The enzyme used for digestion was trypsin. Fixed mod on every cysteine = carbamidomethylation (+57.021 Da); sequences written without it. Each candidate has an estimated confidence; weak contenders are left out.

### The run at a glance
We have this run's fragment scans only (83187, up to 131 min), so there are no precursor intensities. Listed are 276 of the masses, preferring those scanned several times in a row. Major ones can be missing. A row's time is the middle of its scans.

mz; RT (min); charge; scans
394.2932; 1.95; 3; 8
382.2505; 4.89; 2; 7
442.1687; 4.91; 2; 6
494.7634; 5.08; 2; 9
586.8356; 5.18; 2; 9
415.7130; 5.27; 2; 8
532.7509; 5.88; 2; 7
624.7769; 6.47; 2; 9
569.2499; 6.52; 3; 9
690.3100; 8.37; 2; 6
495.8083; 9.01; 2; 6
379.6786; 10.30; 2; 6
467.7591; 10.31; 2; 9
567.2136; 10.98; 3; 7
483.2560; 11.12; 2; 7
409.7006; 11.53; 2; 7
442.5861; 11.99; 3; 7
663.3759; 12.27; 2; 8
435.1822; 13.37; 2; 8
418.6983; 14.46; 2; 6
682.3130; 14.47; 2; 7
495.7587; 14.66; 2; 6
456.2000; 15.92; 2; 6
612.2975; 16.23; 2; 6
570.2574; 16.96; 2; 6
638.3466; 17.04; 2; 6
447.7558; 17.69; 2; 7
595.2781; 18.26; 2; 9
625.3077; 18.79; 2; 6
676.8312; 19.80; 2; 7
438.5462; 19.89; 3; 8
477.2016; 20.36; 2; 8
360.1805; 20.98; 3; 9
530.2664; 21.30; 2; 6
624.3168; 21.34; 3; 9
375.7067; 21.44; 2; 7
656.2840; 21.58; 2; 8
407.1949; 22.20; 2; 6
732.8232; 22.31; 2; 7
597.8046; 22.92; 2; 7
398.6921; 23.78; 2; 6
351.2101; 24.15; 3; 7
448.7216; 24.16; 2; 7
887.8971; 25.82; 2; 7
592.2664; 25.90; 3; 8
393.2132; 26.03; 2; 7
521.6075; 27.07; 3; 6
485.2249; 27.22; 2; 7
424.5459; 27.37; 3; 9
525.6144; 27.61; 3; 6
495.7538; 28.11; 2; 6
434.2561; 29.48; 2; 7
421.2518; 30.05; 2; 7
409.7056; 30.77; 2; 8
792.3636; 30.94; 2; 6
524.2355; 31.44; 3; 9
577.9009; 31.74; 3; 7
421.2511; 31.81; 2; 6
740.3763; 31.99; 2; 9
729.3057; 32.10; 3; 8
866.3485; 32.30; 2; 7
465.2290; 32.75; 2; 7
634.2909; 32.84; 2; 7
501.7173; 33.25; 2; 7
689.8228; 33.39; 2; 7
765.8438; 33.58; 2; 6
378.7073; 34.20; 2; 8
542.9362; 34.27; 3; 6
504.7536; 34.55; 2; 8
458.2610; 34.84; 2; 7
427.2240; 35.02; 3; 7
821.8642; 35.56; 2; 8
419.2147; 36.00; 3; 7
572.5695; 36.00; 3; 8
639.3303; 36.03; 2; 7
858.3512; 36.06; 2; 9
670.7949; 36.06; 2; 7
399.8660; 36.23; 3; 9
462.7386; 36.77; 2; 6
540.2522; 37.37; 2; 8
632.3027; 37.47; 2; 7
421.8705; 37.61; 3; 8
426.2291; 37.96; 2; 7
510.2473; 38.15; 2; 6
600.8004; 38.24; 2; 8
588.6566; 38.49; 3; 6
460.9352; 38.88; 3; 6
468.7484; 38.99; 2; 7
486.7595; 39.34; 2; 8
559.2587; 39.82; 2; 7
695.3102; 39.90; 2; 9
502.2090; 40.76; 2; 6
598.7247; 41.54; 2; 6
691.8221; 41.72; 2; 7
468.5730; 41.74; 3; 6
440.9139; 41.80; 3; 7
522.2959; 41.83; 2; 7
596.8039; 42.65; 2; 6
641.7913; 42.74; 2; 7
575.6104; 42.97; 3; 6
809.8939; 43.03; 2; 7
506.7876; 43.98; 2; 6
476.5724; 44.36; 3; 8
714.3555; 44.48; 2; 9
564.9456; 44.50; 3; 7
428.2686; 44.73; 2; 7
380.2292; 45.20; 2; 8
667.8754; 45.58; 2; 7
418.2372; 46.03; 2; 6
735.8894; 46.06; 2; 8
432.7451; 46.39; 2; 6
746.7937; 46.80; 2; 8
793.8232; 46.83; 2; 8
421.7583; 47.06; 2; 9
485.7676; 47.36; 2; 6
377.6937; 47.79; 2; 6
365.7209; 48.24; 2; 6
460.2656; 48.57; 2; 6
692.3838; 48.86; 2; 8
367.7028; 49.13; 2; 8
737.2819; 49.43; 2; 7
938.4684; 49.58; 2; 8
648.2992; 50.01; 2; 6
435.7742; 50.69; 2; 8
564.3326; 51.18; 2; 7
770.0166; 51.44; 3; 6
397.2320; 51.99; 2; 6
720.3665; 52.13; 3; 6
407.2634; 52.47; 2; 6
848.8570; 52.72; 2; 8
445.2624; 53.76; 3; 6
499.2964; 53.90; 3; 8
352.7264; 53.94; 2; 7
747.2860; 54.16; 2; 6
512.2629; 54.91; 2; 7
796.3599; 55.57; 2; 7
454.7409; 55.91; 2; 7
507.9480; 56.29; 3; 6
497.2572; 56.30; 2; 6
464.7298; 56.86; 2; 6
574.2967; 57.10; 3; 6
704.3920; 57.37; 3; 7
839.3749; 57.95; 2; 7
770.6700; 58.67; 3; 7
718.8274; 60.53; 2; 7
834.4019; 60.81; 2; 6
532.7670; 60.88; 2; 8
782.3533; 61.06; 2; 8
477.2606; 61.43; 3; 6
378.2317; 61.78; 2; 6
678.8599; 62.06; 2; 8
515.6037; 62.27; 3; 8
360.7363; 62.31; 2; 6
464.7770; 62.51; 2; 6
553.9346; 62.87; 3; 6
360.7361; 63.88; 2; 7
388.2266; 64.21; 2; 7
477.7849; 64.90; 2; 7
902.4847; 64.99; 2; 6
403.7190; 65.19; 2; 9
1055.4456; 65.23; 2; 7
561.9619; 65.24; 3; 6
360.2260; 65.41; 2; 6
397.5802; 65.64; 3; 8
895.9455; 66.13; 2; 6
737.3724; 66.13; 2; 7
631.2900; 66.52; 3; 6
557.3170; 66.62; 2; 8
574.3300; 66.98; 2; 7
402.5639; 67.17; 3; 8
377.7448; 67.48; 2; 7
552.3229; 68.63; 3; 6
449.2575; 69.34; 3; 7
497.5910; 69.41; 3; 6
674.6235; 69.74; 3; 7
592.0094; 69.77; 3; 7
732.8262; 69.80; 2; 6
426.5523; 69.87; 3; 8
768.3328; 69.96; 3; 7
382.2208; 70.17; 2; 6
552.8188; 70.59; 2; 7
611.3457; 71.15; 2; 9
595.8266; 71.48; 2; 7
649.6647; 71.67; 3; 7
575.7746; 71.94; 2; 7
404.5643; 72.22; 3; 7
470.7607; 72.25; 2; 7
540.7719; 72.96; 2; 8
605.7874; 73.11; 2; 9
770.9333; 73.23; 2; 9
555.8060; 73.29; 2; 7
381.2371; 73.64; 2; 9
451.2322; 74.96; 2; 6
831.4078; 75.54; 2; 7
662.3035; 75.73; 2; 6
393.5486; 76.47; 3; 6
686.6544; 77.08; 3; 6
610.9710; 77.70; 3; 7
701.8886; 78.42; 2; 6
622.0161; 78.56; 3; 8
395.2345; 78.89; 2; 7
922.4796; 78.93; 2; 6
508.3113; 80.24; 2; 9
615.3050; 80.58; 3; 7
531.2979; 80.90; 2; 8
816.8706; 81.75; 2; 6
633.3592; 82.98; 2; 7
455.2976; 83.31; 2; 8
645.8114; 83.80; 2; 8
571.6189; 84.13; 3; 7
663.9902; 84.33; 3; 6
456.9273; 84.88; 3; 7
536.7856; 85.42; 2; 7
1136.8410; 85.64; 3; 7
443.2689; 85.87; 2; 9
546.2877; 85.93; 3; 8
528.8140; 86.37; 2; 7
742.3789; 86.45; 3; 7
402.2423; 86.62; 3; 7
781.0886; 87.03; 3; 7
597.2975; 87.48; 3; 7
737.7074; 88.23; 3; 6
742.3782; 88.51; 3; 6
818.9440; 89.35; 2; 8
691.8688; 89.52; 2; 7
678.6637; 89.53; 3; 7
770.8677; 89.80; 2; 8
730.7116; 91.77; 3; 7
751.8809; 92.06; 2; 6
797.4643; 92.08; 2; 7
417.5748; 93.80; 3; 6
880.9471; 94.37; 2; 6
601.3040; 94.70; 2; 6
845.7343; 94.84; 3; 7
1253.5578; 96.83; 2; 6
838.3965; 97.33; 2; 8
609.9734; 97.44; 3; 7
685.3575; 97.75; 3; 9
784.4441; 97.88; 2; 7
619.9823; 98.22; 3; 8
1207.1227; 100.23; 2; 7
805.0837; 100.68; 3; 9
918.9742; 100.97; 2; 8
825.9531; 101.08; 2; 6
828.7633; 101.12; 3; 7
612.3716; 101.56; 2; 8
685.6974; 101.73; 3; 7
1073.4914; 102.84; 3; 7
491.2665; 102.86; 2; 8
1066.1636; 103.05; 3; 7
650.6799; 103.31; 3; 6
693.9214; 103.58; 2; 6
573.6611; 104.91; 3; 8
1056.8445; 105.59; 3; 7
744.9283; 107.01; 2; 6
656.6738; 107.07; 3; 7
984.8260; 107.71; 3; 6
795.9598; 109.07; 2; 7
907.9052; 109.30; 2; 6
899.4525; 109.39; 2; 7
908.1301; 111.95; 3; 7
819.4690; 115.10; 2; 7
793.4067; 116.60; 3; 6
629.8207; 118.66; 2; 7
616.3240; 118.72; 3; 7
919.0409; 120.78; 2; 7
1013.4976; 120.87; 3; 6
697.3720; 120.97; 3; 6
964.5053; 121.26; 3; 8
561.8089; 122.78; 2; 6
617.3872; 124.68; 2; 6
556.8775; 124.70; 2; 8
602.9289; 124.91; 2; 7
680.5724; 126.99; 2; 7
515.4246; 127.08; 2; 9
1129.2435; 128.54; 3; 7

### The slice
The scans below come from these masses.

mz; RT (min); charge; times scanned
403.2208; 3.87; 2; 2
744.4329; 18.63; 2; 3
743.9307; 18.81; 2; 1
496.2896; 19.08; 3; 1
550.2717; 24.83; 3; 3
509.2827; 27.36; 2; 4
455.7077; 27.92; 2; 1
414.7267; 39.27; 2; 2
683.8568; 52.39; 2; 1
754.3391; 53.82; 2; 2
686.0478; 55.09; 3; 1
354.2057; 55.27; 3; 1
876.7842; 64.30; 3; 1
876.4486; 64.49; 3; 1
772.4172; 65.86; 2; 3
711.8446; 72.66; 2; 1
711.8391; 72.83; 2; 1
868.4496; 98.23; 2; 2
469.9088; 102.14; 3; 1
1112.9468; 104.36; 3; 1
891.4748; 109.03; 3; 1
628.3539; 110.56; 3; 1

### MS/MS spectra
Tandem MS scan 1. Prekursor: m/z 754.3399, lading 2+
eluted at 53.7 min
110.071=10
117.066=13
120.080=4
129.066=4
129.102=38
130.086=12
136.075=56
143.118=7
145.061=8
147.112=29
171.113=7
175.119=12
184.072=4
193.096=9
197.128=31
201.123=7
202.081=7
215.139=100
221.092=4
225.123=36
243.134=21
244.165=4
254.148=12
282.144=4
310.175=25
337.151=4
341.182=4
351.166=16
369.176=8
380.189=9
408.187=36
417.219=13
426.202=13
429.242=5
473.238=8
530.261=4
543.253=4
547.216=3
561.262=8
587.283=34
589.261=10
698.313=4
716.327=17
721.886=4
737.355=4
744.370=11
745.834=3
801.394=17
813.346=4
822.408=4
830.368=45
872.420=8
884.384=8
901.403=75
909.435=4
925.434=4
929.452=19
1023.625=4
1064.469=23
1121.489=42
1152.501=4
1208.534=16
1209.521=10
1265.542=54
Labelled peaks: no ion series assigned
Top candidate: no confident match

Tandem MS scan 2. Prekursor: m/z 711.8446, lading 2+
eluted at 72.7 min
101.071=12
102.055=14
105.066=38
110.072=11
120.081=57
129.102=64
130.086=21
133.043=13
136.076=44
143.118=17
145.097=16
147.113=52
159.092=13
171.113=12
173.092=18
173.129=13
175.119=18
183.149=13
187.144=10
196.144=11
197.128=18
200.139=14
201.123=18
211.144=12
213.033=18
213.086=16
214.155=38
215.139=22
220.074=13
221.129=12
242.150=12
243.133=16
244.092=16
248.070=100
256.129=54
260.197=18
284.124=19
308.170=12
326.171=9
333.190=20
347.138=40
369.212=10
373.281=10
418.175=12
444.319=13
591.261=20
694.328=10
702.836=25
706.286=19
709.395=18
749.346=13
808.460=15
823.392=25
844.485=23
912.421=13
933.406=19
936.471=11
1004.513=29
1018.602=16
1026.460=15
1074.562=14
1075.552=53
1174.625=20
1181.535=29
Labelled peaks:
| m/z | ion |
|---|---|
| 129.102 | y1-H2O |
| 120.081 | imm. F |
| 147.113 | y1 |
| 214.155 | a2 |
| 1181.535 | y10 |
| 702.836 | parent-H2O²⁺ |
| 130.086 | y1-NH3 |
| 591.261 | y5 |
| 706.286 | y6 |
| 933.406 | y8 |
| 102.055 | imm. E |
| 242.150 | b2 |
| 101.071 | a1 |
| 326.171 | b3-NH3 |
Top candidate: QITFNIDGEEEK
Probability: 90%

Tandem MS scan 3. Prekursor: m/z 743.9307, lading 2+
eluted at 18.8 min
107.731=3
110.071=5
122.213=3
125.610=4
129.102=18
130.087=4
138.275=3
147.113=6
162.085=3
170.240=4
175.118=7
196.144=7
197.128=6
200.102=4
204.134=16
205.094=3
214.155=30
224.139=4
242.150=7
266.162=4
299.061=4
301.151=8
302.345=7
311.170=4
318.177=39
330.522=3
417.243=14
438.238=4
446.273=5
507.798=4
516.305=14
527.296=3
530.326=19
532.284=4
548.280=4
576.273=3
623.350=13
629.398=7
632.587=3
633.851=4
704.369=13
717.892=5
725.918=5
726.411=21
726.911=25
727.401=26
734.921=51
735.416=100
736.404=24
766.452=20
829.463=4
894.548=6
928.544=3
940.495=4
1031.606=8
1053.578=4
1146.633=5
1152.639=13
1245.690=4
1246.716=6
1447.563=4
Labelled peaks:
| m/z | ion |
|---|---|
| 735.416 | parent-NH3²⁺ |
| 734.921 | parent-H2O²⁺ |
| 318.177 | y3 |
| 214.155 | a2 |
| 766.452 | y7 |
| 530.326 | y5 |
| 129.102 | y1-H2O |
| 204.134 | y2 |
| 516.305 | y9²⁺ |
| 417.243 | y4 |
| 704.369 | b6-NH3 |
| 1152.639 | b10-NH3 |
| 623.350 | y11²⁺ |
| 301.151 | y3-NH3 |
| 1031.606 | y9 |
| 242.150 | b2 |
| 629.398 | y6 |
| 147.113 | y1 |
| 894.548 | y8 |
| 1146.633 | y10 |
| 110.071 | imm. H |
| 1245.690 | y11 |
| 224.139 | b2-H2O |
| 1053.578 | b9-NH3 |
| 633.851 | b11-NH3²⁺ |
| 507.798 | y9-NH3²⁺ |
| 266.162 | int. HK |
| 438.238 | b4-H2O |
| 940.495 | b8-NH3 |
| 130.087 | y1-NH3 |
| 527.296 | b9-NH3²⁺ |
| 576.273 | b5-NH3 |
Top candidate: QIVDHKHVLVNGK
Probability: 99%

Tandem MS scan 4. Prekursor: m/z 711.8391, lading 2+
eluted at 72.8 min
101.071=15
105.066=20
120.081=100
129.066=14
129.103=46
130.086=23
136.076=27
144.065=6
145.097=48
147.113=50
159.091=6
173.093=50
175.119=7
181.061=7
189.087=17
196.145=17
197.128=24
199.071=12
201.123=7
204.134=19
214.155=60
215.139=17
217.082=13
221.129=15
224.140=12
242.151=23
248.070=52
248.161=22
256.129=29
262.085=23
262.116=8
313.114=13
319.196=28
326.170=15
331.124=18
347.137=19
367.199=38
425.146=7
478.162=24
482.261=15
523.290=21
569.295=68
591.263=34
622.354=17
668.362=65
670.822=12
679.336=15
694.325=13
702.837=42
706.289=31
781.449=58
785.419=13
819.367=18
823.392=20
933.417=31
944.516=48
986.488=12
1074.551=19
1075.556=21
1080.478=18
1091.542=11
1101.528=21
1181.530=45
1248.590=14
Same precursor as scan 2 and at about the same time. The peaks in common include scan 2's b2, y1, y5, y6, y8 and y10.
Labelled peaks:
| m/z | ion |
|---|---|
| 120.081 | imm. F |
| 214.155 | a2 |
| 147.113 | y1 |
| 129.103 | y1-H2O |
| 1181.530 | y10 |
| 702.837 | parent-H2O²⁺ |
| 591.263 | y5 |
| 706.289 | y6 |
| 933.417 | y8 |
| 130.086 | y1-NH3 |
| 242.151 | b2 |
| 1080.478 | y9 |
| 819.367 | y7 |
| 101.071 | a1 |
| 326.170 | b3-NH3 |
| 224.140 | b2-H2O |
Top candidate: QITFNIDGEEEK
Probability: 99%

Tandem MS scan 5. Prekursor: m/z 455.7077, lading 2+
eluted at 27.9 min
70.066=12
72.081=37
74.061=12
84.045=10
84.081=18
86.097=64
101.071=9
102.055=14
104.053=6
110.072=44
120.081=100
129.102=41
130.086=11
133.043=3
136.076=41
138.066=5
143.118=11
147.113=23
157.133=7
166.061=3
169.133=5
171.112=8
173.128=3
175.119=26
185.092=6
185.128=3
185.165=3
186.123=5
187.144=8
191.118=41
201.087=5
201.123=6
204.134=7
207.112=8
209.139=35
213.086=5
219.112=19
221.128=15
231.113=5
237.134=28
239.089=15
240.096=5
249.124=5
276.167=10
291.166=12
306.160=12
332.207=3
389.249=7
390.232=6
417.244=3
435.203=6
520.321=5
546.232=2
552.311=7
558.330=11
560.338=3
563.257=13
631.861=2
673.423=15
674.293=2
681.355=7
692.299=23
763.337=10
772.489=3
Labelled peaks:
| m/z | ion |
|---|---|
| 120.081 | imm. F |
| 191.118 | a2 |
| 175.119 | y1 |
| 692.299 | y5 |
| 219.112 | b2 |
| 102.055 | imm. E |
| 563.257 | y4 |
| 306.160 | y2 |
| 763.337 | y6 |
| 84.045 | imm. E-H2O |
| 101.071 | imm. Q |
| 104.053 | imm. M |
| 435.203 | y3 |
| 546.232 | y4-NH3 |
| 674.293 | y5-H2O |
Top candidate: FAEQEMR
Probability: 99%

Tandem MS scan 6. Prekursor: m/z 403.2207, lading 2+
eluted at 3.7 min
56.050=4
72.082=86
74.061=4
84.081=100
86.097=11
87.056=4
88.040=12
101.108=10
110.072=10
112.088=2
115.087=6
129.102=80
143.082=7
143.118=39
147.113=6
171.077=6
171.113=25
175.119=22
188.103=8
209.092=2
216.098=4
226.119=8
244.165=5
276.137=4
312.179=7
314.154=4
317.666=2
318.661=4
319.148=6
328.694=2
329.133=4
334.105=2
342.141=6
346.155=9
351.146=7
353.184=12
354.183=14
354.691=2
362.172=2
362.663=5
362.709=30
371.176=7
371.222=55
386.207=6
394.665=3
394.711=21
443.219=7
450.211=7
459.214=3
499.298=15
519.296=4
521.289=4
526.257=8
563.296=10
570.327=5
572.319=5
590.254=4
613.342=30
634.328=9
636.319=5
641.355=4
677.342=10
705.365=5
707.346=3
Labelled peaks:
| m/z | ion |
|---|---|
| 84.081 | imm. K-NH3 |
| 72.082 | imm. V |
| 129.102 | y1-H2O |
| 143.118 | a2 |
| 171.113 | b2 |
| 353.184 | y6²⁺ |
| 88.040 | imm. D |
| 101.108 | imm. K |
| 634.328 | y5 |
| 147.113 | y1 |
| 705.365 | y6 |
| 570.327 | y5-CH4SO |
| 244.165 | y2 |
| 519.296 | y4 |
| 334.105 | int. ADM(ox) |
| 317.666 | y5²⁺ |
Top candidate: VADM(ox)KPK picked at isotope +1
Probability: 70%
Lower-ranked matches: none of these, probability 30%

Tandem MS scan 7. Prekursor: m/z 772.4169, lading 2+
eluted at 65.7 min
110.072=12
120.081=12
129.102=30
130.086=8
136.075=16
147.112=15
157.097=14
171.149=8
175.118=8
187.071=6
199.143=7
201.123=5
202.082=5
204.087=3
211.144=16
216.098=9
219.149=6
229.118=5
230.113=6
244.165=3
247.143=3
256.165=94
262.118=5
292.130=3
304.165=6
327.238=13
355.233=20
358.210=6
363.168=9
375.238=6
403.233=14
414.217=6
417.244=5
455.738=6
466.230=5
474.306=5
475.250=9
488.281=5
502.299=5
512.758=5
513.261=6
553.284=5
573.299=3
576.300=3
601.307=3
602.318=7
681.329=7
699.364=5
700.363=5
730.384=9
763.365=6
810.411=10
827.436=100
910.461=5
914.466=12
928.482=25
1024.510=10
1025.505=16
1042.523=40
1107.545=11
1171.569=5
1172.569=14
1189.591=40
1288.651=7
Labelled peaks:
| m/z | ion |
|---|---|
| 827.436 | y9 |
| 256.165 | b3 |
| 1042.523 | y11 |
| 1189.591 | y12 |
| 129.102 | a2 |
| 928.482 | y10 |
| 355.233 | b4 |
| 1025.505 | y11-NH3 |
| 147.112 | y1 |
| 157.097 | b2 |
| 1172.569 | y12-NH3 |
| 327.238 | a4 |
| 120.081 | imm. F |
| 810.411 | y9-NH3 |
| 1024.510 | y11-H2O |
| 730.384 | y8 |
| 216.098 | int. NT |
| 171.149 | int. VV-CO |
| 130.086 | y1-NH3 |
| 199.143 | int. VV |
| 1288.651 | y13 |
| 602.318 | y6 |
| 219.149 | int. VF-CO |
| 455.738 | y10-H2O²⁺ |
| 414.217 | y9²⁺ |
| 513.261 | y11-H2O²⁺ M+1 |
| 512.758 | y11-H2O²⁺ |
| 262.118 | int. FN |
| 700.363 | b7-NH3 |
| 502.299 | b5 |
| 417.244 | y4 |
| 488.281 | y5 |
| 474.306 | a5 |
| 247.143 | int. VF |
Top candidate: GVVVFNTPGANANGVK
Probability: 99%

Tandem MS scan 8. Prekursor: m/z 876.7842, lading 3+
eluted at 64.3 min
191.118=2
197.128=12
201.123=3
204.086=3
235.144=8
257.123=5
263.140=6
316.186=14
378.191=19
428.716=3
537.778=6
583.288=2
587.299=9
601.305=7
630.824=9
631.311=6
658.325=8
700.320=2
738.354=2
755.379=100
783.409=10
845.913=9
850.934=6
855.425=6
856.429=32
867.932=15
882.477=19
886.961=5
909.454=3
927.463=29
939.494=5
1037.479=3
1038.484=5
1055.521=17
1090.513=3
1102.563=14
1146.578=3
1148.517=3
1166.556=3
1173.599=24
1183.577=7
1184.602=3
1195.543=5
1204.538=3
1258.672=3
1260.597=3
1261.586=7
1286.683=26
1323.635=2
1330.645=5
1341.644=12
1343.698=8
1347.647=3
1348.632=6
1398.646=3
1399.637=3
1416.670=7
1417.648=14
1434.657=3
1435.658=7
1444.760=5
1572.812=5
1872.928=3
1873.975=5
Labelled peaks:
| m/z | ion |
|---|---|
| 755.379 | y8 |
| 856.429 | y9 |
| 927.463 | y10 |
| 1286.683 | b12 |
| 1173.599 | b11 |
| 378.191 | y8²⁺ |
| 882.477 | b8 |
| 1055.521 | y11 |
| 1102.563 | b10 |
| 1341.644 | y14 |
| 783.409 | b7 |
| 587.299 | b11²⁺ |
| 1343.698 | b13 |
| 658.325 | y7 |
| 1183.577 | y12 |
| 601.305 | y6 |
| 850.934 | b16²⁺ |
| 939.494 | b9 |
| 1038.484 | y11-NH3 |
| 1572.812 | b15 |
| 1444.760 | b14 |
| 257.123 | int. QQ |
| 1872.928 | b18 |
| 1146.578 | b23-NH3²⁺ |
| 428.716 | y9²⁺ |
| 1166.556 | y12-NH3 |
| 909.454 | y10-H2O |
| 1323.635 | y14-H2O |
| 738.354 | y8-NH3 |
| 583.288 | y6-H2O |
Top candidate: VDGNRQIVGYAIGTQQATPGPANSGR picked at isotope +1
Probability: 99%

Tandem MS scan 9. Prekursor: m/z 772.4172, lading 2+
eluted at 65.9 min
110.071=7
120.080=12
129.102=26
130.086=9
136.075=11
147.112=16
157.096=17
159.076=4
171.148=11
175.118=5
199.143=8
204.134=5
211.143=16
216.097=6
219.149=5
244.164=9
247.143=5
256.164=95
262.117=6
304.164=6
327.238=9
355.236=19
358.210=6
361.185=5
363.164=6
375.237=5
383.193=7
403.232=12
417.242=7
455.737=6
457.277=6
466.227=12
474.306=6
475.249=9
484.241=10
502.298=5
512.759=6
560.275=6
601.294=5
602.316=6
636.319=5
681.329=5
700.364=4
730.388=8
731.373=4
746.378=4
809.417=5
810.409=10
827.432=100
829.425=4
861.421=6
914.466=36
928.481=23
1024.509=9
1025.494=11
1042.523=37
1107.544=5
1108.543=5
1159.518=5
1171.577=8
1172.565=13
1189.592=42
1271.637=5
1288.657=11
Same precursor as scan 7 and at about the same time. Recurring here: scan 7's b5, y1, y4, y9, y10, y11, y12 and y13.
Labelled peaks:
| m/z | ion |
|---|---|
| 827.432 | y9 |
| 256.164 | b3 |
| 1189.592 | y12 |
| 1042.523 | y11 |
| 129.102 | a2 |
| 928.481 | y10 |
| 355.236 | b4 |
| 157.096 | b2 |
| 147.112 | y1 |
| 1172.565 | y12-NH3 |
| 120.080 | imm. F |
| 1288.657 | y13 |
| 1025.494 | y11-NH3 |
| 171.148 | int. VV-CO |
| 810.409 | y9-NH3 |
| 130.086 | y1-NH3 |
| 1024.509 | y11-H2O |
| 327.238 | a4 |
| 199.143 | int. VV |
| 1171.577 | y12-H2O |
| 417.242 | y4 |
| 474.306 | a5 |
| 216.097 | int. NT |
| 363.164 | int. FNT |
| 455.737 | y10-H2O²⁺ |
| 512.759 | y11-H2O²⁺ |
| 262.117 | int. FN |
| 636.319 | y13-NH3²⁺ |
| 361.185 | int. VFN |
| 247.143 | int. VF |
| 219.149 | int. VF-CO |
| 502.298 | b5 |
| 1271.637 | y13-NH3 |
| 700.364 | b7-NH3 |
Top candidate: GVVVFNTPGANANGVK
Probability: 99%

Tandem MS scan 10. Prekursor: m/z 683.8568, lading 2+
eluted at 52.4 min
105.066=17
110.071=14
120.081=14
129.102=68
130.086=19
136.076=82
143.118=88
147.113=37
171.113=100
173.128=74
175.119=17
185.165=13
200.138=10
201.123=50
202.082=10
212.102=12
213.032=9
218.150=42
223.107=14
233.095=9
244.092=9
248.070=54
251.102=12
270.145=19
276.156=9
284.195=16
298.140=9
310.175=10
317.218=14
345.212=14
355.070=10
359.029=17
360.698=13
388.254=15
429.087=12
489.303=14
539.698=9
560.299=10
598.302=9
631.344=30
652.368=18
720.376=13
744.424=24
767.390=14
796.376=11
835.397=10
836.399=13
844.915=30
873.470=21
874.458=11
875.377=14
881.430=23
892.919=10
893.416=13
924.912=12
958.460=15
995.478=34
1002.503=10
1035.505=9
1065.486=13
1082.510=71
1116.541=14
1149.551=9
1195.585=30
Labelled peaks:
| m/z | ion |
|---|---|
| 171.113 | b2 |
| 143.118 | a2 |
| 136.076 | imm. Y |
| 1082.510 | y10 |
| 129.102 | y1-H2O |
| 201.123 | y2-NH3 |
| 218.150 | y2 |
| 147.113 | y1 |
| 995.478 | y9 |
| 1195.585 | y11 |
| 881.430 | y8 |
| 130.086 | y1-NH3 |
| 652.368 | y6 |
| 284.195 | b3 |
| 388.254 | y4 |
| 317.218 | y3 |
| 767.390 | y7 |
| 489.303 | y5 |
| 1065.486 | y10-NH3 |
| 200.138 | y2-H2O |
| 202.082 | int. SN |
| 598.302 | y11²⁺ |
Top candidate: AVLSNNDYTAVAK picked at isotope +1
Probability: 99%

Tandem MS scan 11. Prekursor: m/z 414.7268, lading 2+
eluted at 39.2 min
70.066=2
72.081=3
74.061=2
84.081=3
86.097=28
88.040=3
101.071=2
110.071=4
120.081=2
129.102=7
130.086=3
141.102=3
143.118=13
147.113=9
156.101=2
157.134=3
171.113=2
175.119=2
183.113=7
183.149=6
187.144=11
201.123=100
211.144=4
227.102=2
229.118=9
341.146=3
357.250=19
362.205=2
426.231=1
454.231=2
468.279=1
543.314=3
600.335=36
Labelled peaks:
| m/z | ion |
|---|---|
| 201.123 | a2 |
| 600.335 | y6 |
| 86.097 | imm. L/I |
| 357.250 | y3 |
| 143.118 | int. LG-CO |
| 229.118 | b2 |
| 147.113 | y1 |
| 129.102 | y1-H2O |
| 183.149 | int. PI-CO |
| 211.144 | int. PI |
| 84.081 | imm. K-NH3 |
| 130.086 | y1-NH3 |
| 88.040 | a1 |
| 341.146 | int. GGEP |
| 543.314 | y5 |
| 171.113 | int. LG |
| 70.066 | imm. P |
| 227.102 | int. EP |
| 468.279 | y4-H2O |
Top candidate: DLGGEPIK
Probability: 95%

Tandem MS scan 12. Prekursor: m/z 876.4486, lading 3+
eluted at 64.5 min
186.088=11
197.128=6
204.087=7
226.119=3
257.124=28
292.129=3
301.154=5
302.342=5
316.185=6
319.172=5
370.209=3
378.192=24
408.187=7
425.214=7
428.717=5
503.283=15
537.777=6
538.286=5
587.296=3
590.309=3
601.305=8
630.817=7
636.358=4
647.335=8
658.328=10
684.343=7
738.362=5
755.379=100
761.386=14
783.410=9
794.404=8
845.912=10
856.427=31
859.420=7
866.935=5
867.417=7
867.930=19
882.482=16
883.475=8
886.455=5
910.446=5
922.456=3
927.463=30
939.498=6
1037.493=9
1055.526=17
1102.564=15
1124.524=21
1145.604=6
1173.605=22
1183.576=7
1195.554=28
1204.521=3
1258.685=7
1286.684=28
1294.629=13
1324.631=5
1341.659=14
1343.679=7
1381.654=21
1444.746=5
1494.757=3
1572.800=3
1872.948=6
Labelled peaks:
| m/z | ion |
|---|---|
| 755.379 | y8 |
| 856.427 | y9 |
| 927.463 | y10 |
| 257.124 | int. QQ |
| 1286.684 | b12 |
| 378.192 | y8²⁺ |
| 1173.605 | b11 |
| 1055.526 | y11 |
| 882.482 | b8 |
| 1102.564 | b10 |
| 1341.659 | y14 |
| 186.088 | int. AN |
| 658.328 | y7 |
| 783.410 | b7 |
| 601.305 | y6 |
| 1183.576 | y12 |
| 1258.685 | a12 |
| 939.498 | b9 |
| 1145.604 | a11 |
| 1872.948 | b18 |
| 1444.746 | b14 |
| 738.362 | y8-NH3 |
| 910.446 | y10-NH3 |
| 428.717 | y9²⁺ |
| 319.172 | y3 |
| 301.154 | y6²⁺ |
| 1324.631 | y14-NH3 |
| 886.455 | b17²⁺ |
| 292.129 | int. GYA |
| 226.119 | int. GPA |
| 587.296 | b11²⁺ |
| 1572.800 | b15 |
Top candidate: VDGNRQIVGYAIGTQQATPGPANSGR
Probability: 99%

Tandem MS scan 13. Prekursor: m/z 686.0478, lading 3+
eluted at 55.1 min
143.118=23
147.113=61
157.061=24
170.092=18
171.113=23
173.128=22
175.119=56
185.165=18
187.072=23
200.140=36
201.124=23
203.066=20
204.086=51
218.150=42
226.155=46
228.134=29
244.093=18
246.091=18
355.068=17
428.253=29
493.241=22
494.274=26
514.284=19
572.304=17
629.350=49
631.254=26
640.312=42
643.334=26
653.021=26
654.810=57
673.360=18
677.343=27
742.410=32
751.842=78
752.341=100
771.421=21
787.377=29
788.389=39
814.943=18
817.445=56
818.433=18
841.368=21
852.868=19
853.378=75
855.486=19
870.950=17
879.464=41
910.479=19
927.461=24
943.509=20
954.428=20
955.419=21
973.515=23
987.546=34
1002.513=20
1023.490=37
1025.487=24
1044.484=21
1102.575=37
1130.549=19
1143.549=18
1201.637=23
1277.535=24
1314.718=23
Labelled peaks:
| m/z | ion |
|---|---|
| 147.113 | y1 |
| 817.445 | y8 |
| 218.150 | y2 |
| 879.464 | y17²⁺ |
| 1102.575 | y11 |
| 200.140 | y2-H2O |
| 987.546 | y10 |
| 742.410 | b7 |
| 228.134 | int. GLG |
| 428.253 | b4 |
| 653.021 | y19³⁺ |
| 643.334 | b6 |
| 494.274 | y10²⁺ |
| 171.113 | b2 |
| 1201.637 | y12 |
| 143.118 | a2 |
| 201.124 | y2-NH3 |
| 1314.718 | y13 |
| 943.509 | y18²⁺ |
| 855.486 | b8 |
| 814.943 | y16²⁺ |
| 870.950 | y17-NH3²⁺ |
Top candidate: VAKENTVIVDGLGDKDAIAK
Probability: 99%

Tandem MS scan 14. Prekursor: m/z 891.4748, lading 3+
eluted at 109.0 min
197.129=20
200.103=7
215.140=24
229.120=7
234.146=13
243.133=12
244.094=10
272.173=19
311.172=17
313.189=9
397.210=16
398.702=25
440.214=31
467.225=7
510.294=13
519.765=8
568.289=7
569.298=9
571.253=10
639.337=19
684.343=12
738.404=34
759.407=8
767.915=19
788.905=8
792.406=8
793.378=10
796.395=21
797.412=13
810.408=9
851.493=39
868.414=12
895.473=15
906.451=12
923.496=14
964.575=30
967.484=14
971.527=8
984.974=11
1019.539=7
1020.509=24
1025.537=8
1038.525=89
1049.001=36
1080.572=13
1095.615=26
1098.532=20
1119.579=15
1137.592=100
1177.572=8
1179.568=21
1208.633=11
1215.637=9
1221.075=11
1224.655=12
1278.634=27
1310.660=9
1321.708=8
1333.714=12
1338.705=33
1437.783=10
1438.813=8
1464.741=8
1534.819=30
Labelled peaks:
| m/z | ion |
|---|---|
| 1137.592 | b10 |
| 1038.525 | b9 |
| 851.493 | y7 |
| 738.404 | y6 |
| 1338.705 | y11 |
| 440.214 | int. PVNE |
| 964.575 | y8 |
| 1534.819 | y13 |
| 1095.615 | y9 |
| 1020.509 | b9-H2O |
| 215.140 | a2 |
| 197.129 | int. VP |
| 639.337 | y5 |
| 767.915 | y13²⁺ |
| 311.172 | int. PVN |
| 397.210 | y3 |
| 1119.579 | b10-H2O |
| 923.496 | b8 |
| 234.146 | y2 |
| 510.294 | y4 |
| 684.343 | int. PVNEML |
| 1224.655 | y10 |
| 243.133 | b2 |
| 1333.714 | b12 |
| 793.378 | b7-NH3 |
| 1437.783 | y12 |
| 571.253 | int. PVNEM |
| 244.094 | int. NE |
| 810.408 | b7 |
| 569.298 | b10²⁺ |
| 519.765 | b9²⁺ |
| 759.407 | y13-NH3²⁺ |
| 788.905 | b14²⁺ |
| 792.406 | b7-H2O |
| 568.289 | int. PNREA |
| 229.120 | int. ID |
Top candidate: ELPNREAIDVPVNEMLIVELYSK picked at isotope +1
Probability: 99%

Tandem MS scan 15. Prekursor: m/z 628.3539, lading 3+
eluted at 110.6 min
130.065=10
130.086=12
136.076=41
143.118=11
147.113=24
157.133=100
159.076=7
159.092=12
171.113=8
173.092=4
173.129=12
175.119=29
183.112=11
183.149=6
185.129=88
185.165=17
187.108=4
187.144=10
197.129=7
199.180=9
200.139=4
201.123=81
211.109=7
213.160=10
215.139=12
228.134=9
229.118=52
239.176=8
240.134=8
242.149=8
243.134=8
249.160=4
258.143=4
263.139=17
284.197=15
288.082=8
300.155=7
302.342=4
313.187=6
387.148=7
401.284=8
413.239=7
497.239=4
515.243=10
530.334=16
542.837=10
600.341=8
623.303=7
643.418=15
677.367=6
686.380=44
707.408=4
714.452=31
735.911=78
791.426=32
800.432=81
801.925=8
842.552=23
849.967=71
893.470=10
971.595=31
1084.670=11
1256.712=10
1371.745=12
Labelled peaks:
| m/z | ion |
|---|---|
| 157.133 | a2 |
| 185.129 | b2 |
| 201.123 | int. VE-CO |
| 800.432 | y14²⁺ |
| 735.911 | y13²⁺ |
| 849.967 | y15²⁺ |
| 229.118 | int. VE |
| 686.380 | y12²⁺ |
| 791.426 | y14-H2O²⁺ |
| 714.452 | y6 |
| 971.595 | y8 |
| 175.119 | y1 |
| 842.552 | y7 |
| 185.165 | int. LV-CO |
| 530.334 | y4 |
| 643.418 | y5 |
| 284.197 | b3 |
| 1371.745 | y12 |
| 215.139 | int. IE-CO |
| 1084.670 | y9 |
| 542.837 | y9²⁺ |
| 213.160 | int. LV |
| 1256.712 | y11 |
| 240.134 | int. EK-H2O |
| 288.082 | int. DGD |
| 401.284 | y3 |
| 243.134 | int. IE |
| 413.239 | b4 |
| 387.148 | int. VDGD |
| 211.109 | int. VE-H2O |
| 677.367 | b13²⁺ |
| 258.143 | int. EK |
| 200.139 | int. KA |
Top candidate: ALVEVDGDIEKAIELLR
Probability: 99%

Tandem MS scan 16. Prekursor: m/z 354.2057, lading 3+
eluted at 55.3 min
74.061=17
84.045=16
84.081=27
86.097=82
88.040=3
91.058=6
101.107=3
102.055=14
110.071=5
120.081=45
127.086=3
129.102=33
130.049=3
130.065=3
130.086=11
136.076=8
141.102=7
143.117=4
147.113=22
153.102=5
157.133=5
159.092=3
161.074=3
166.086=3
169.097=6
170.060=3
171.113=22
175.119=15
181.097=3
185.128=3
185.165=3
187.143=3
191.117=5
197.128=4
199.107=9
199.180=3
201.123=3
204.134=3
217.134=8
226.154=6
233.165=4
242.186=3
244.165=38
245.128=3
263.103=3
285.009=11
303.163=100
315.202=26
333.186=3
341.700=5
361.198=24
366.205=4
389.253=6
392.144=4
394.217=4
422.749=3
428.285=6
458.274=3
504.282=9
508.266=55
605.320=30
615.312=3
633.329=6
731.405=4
Labelled peaks:
| m/z | ion |
|---|---|
| 86.097 | imm. L/I |
| 120.081 | imm. F |
| 244.165 | y2 |
| 129.102 | y1-H2O |
| 84.081 | imm. K-NH3 |
| 315.202 | y3 |
| 147.113 | y1 |
| 74.061 | y1²⁺ |
| 84.045 | imm. E-H2O |
| 102.055 | imm. E |
| 130.086 | y1-NH3 |
| 504.282 | b4 |
| 389.253 | b3 |
| 226.154 | y2-H2O |
| 633.329 | b5 |
| 428.285 | y4 |
| 392.144 | int. FDE |
| 242.186 | b2 |
| 88.040 | imm. D |
| 101.107 | a1 |
| 615.312 | b5-H2O |
Top candidate: KLFDEIAPK
Probability: 99%

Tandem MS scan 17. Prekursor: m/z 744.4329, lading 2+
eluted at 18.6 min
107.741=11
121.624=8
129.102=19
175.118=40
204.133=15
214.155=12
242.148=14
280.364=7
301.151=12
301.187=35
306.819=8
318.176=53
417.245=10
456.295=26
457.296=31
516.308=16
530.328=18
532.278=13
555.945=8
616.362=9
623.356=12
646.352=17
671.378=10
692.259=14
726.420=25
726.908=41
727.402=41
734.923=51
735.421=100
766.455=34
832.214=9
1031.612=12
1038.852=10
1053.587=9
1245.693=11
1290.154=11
Labelled peaks:
| m/z | ion |
|---|---|
| 735.421 | parent-NH3²⁺ |
| 318.176 | y3 |
| 734.923 | parent-H2O²⁺ |
| 766.455 | y7 |
| 129.102 | y1-H2O |
| 530.328 | y5 |
| 516.308 | y9²⁺ |
| 204.133 | y2 |
| 242.148 | b2 |
| 1031.612 | y9 |
| 623.356 | y11²⁺ |
| 301.151 | y3-NH3 |
| 214.155 | a2 |
| 1245.693 | y11 |
| 671.378 | y12-NH3²⁺ |
| 417.245 | y4 |
| 1053.587 | b9-NH3 |
Top candidate: QIVDHKHVLVNGK picked at isotope +1
Probability: 99%

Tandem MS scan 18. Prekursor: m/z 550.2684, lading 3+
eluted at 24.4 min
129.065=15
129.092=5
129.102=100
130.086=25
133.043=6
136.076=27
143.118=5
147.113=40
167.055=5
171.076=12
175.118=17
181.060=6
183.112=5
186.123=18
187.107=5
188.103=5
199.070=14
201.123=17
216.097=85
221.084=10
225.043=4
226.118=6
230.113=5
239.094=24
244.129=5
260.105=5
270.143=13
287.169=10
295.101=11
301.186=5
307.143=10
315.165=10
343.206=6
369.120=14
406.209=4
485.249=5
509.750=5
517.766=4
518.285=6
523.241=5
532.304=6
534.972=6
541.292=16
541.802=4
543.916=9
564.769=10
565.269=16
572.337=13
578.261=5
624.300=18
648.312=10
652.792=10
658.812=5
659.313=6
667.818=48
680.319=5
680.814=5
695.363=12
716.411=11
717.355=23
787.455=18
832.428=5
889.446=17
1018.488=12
Labelled peaks:
| m/z | ion |
|---|---|
| 129.102 | y1-H2O |
| 216.097 | b2 |
| 667.818 | y12²⁺ |
| 147.113 | y1 |
| 136.076 | imm. Y |
| 130.086 | y1-NH3 |
| 717.355 | y13²⁺ |
| 624.300 | y11²⁺ |
| 889.446 | y8 |
| 565.269 | y10-NH3²⁺ |
| 199.070 | b2-NH3 |
| 1018.488 | y9 |
| 695.363 | y6 |
| 564.769 | y10-H2O²⁺ |
| 315.165 | b3 |
| 287.169 | a3 |
| 659.313 | y12-NH3²⁺ |
| 532.304 | y5 |
| 832.428 | y7 |
| 230.113 | int. TQ |
| 187.107 | int. VS |
| 188.103 | a2 |
| 658.812 | y12-H2O²⁺ |
| 509.750 | y9²⁺ |
Top candidate: TNVSTQEGHYATNVK
Probability: 99%

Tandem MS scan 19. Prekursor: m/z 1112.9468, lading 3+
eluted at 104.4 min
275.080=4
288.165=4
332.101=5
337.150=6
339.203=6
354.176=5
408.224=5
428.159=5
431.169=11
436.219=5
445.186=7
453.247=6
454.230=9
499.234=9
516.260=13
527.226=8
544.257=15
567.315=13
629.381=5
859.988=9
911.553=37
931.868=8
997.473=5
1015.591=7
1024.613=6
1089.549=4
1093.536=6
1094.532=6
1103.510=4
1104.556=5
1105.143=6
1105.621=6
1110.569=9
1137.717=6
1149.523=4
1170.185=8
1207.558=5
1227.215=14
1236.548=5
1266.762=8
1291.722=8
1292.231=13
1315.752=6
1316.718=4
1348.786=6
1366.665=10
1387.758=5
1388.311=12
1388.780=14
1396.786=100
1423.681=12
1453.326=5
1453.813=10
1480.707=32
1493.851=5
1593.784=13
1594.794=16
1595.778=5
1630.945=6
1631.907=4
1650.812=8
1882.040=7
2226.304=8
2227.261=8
Labelled peaks:
| m/z | ion |
|---|---|
| 1396.786 | y26²⁺ |
| 911.553 | y9 |
| 544.257 | b5 |
| 1227.215 | y23²⁺ |
| 567.315 | int. PLENI |
| 1292.231 | y24²⁺ M+1 |
| 516.260 | a5 |
| 431.169 | b4 |
| 1110.569 | b10 |
| 454.230 | int. PLEN |
| 527.226 | b5-NH3 |
| 1170.185 | y22²⁺ |
| 1266.762 | y12 |
| 1291.722 | y24²⁺ |
| 2226.304 | y21 |
| 1015.591 | y19²⁺ |
| 445.186 | int. GNCL |
| 1094.532 | b10-NH3 M+1 |
| 1024.613 | y10 |
| 1630.945 | y15 |
| 1105.143 | y21-NH3²⁺ |
| 1137.717 | y11 |
| 1093.536 | b10-NH3 |
| 629.381 | y6 |
| 332.101 | int. GNC |
| 1453.326 | y27²⁺ |
| 1493.851 | y14 |
| 997.473 | b9 |
| 275.080 | int. NC |
Top candidate: VGNCLPLENIPVGTQIHNIELLPGKGGQLVR picked at isotope +1
Probability: 90%

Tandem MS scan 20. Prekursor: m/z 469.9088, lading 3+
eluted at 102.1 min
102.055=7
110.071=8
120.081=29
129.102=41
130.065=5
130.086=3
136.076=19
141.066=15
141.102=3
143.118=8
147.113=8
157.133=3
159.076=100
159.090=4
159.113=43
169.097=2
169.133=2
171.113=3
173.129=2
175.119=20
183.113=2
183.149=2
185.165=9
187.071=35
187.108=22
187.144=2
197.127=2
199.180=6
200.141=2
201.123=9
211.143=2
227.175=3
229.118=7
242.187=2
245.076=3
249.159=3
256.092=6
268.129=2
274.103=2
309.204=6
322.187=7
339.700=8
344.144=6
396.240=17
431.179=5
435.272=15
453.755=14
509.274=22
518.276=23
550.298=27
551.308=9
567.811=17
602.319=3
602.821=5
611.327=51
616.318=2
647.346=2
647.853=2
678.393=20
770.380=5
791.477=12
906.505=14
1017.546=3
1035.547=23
Labelled peaks:
| m/z | ion |
|---|---|
| 159.076 | a2 |
| 611.327 | y10²⁺ |
| 159.113 | int. SV-CO |
| 187.071 | b2 |
| 120.081 | imm. F |
| 550.298 | y4 |
| 518.276 | y8²⁺ |
| 1035.547 | y8 |
| 187.108 | int. SV |
| 509.274 | y8-H2O²⁺ |
| 175.119 | y1 |
| 678.393 | y5 |
| 567.811 | y9²⁺ |
| 396.240 | y6²⁺ |
| 435.272 | y3 |
| 906.505 | y7 |
| 453.755 | y7²⁺ |
| 791.477 | y6 |
| 201.123 | int. VE-CO |
| 339.700 | y5²⁺ |
| 102.055 | imm. E |
| 322.187 | y2 |
| 229.118 | int. VE |
| 256.092 | b3-H2O |
| 344.144 | int. VED |
| 431.179 | int. SVED |
| 245.076 | int. ED |
| 602.319 | y10-H2O²⁺ |
| 274.103 | b3 |
| 169.097 | int. SV-H2O |
| 242.187 | int. LK |
Top candidate: DASVEDLKDLFR
Probability: 99%

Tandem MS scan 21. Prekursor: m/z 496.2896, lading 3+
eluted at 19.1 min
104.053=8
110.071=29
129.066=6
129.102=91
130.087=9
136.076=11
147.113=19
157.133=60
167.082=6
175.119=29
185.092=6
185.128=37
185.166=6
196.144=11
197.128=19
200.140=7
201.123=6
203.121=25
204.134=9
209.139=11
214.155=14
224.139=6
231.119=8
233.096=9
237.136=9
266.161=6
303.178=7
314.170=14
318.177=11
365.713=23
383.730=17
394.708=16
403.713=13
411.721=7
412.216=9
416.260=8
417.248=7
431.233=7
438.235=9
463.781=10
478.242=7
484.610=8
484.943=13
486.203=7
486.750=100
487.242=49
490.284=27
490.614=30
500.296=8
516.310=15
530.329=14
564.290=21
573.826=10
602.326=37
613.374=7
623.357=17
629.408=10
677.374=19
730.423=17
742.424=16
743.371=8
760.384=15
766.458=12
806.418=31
Same neutral mass as scan 3, at another charge and at about the same time. The peaks in common include scan 3's y1, y2, y3, y4, y5, y7, y9²⁺ and y11²⁺.
Labelled peaks:
| m/z | ion |
|---|---|
| 129.102 | y1-H2O |
| 490.614 | parent-NH3³⁺ |
| 110.071 | imm. H |
| 490.284 | parent-H2O³⁺ |
| 147.113 | y1 |
| 383.730 | y7²⁺ |
| 623.357 | y11²⁺ |
| 516.310 | y9²⁺ |
| 214.155 | a2 |
| 530.329 | y5 |
| 766.458 | y7 |
| 318.177 | y3 |
| 573.826 | y10²⁺ |
| 438.235 | b4-H2O |
| 130.087 | y1-NH3 |
| 204.134 | y2 |
| 417.248 | y4 |
| 224.139 | b2-H2O |
Top candidate: QIVDHKHVLVNGK
Probability: 99%

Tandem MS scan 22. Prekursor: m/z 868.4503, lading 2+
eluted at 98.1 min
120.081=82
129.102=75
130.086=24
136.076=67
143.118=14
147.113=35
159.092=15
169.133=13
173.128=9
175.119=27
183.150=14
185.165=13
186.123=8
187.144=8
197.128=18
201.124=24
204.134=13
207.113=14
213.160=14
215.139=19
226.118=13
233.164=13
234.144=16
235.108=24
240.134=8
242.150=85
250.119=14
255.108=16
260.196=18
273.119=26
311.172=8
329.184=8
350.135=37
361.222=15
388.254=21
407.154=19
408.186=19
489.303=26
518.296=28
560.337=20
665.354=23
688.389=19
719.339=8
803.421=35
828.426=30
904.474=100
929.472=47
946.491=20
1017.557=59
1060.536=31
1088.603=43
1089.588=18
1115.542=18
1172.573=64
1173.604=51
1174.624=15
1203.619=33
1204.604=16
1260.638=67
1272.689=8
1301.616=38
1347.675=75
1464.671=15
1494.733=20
Labelled peaks:
| m/z | ion |
|---|---|
| 904.474 | y9 |
| 242.150 | b3 |
| 120.081 | imm. F |
| 129.102 | y1-H2O |
| 1347.675 | y14 |
| 1260.638 | y13 |
| 1017.557 | y10 |
| 1088.603 | y11 |
| 147.113 | y1 |
| 803.421 | y8 |
| 1203.619 | y12 |
| 489.303 | y5 |
| 130.086 | y1-NH3 |
| 235.108 | int. FS |
| 388.254 | y4 |
| 1494.733 | y15 |
| 560.337 | y6 |
| 688.389 | y7 |
| 407.154 | int. FSGD |
| 215.139 | int. LT |
| 260.196 | y2 |
| 197.128 | int. LT-H2O |
| 207.113 | int. FS-CO |
| 187.144 | int. LT-CO |
| 719.339 | b8 |
Top candidate: AGIFSGDALTDQATGALK
Probability: 99%

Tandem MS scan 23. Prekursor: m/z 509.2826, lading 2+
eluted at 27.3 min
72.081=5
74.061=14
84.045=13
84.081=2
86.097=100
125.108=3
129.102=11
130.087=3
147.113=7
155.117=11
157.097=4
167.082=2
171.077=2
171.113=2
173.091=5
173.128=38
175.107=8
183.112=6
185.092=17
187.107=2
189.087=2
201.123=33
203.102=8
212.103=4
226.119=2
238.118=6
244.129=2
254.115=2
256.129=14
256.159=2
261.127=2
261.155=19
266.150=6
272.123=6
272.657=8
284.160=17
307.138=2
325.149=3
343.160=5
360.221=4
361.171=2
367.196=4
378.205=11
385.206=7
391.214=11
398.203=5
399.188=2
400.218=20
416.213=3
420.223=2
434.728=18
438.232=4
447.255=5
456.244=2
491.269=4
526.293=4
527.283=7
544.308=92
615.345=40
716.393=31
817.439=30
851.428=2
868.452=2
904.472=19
Labelled peaks:
| m/z | ion |
|---|---|
| 86.097 | imm. L/I |
| 544.308 | y5 |
| 615.345 | y6 |
| 173.128 | a2 |
| 201.123 | b2 |
| 716.393 | y7 |
| 817.439 | y8 |
| 400.218 | y8-H2O²⁺ |
| 261.155 | y2 |
| 904.472 | y9 |
| 284.160 | b3-H2O |
| 185.092 | int. AP(ox) |
| 74.061 | imm. T |
| 256.129 | int. AP(ox)A |
| 129.102 | y1-H2O |
| 175.107 | int. TT-CO |
| 203.102 | int. TT |
| 272.657 | y5²⁺ |
| 147.113 | y1 |
| 385.206 | b4-H2O |
| 527.283 | y5-NH3 |
| 183.112 | b2-H2O |
| 72.081 | imm. V |
| 173.091 | int. TA |
| 398.203 | int. P(ox)AVN |
| 157.097 | int. AP(ox)-CO |
| 360.221 | y3 |
| 130.087 | y1-NH3 |
| 361.171 | int. STTA |
| 84.081 | imm. K-NH3 |
| 189.087 | int. ST |
| 244.129 | y2-NH3 |
| 456.244 | b5-H2O |
| 171.077 | int. ST-H2O |
| 171.113 | int. AV |
Top candidate: LSTTAP(ox)AVNK
Probability: 55%
Lower-ranked matches: none of these, probability 45%

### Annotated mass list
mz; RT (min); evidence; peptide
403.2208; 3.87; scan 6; VADM(ox)KPK picked at isotope +1 (uncertain)
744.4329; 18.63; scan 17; QIVDHKHVLVNGK picked at isotope +1
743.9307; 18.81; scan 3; QIVDHKHVLVNGK
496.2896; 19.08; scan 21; QIVDHKHVLVNGK
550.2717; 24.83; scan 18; TNVSTQEGHYATNVK
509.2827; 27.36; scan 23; LSTTAP(ox)AVNK (uncertain)
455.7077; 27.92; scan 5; FAEQEMR
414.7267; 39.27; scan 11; DLGGEPIK
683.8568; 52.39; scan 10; AVLSNNDYTAVAK picked at isotope +1
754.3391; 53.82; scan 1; unknown
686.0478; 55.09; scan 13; VAKENTVIVDGLGDKDAIAK
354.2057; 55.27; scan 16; KLFDEIAPK
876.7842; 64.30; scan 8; VDGNRQIVGYAIGTQQATPGPANSGR picked at isotope +1
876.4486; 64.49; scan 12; VDGNRQIVGYAIGTQQATPGPANSGR
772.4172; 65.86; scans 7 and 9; GVVVFNTPGANANGVK
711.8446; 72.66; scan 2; QITFNIDGEEEK
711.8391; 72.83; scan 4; QITFNIDGEEEK
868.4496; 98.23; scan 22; AGIFSGDALTDQATGALK
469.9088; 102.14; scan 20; DASVEDLKDLFR
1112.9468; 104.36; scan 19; VGNCLPLENIPVGTQIHNIELLPGKGGQLVR picked at isotope +1
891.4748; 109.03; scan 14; ELPNREAIDVPVNEMLIVELYSK picked at isotope +1
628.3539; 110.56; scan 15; ALVEVDGDIEKAIELLR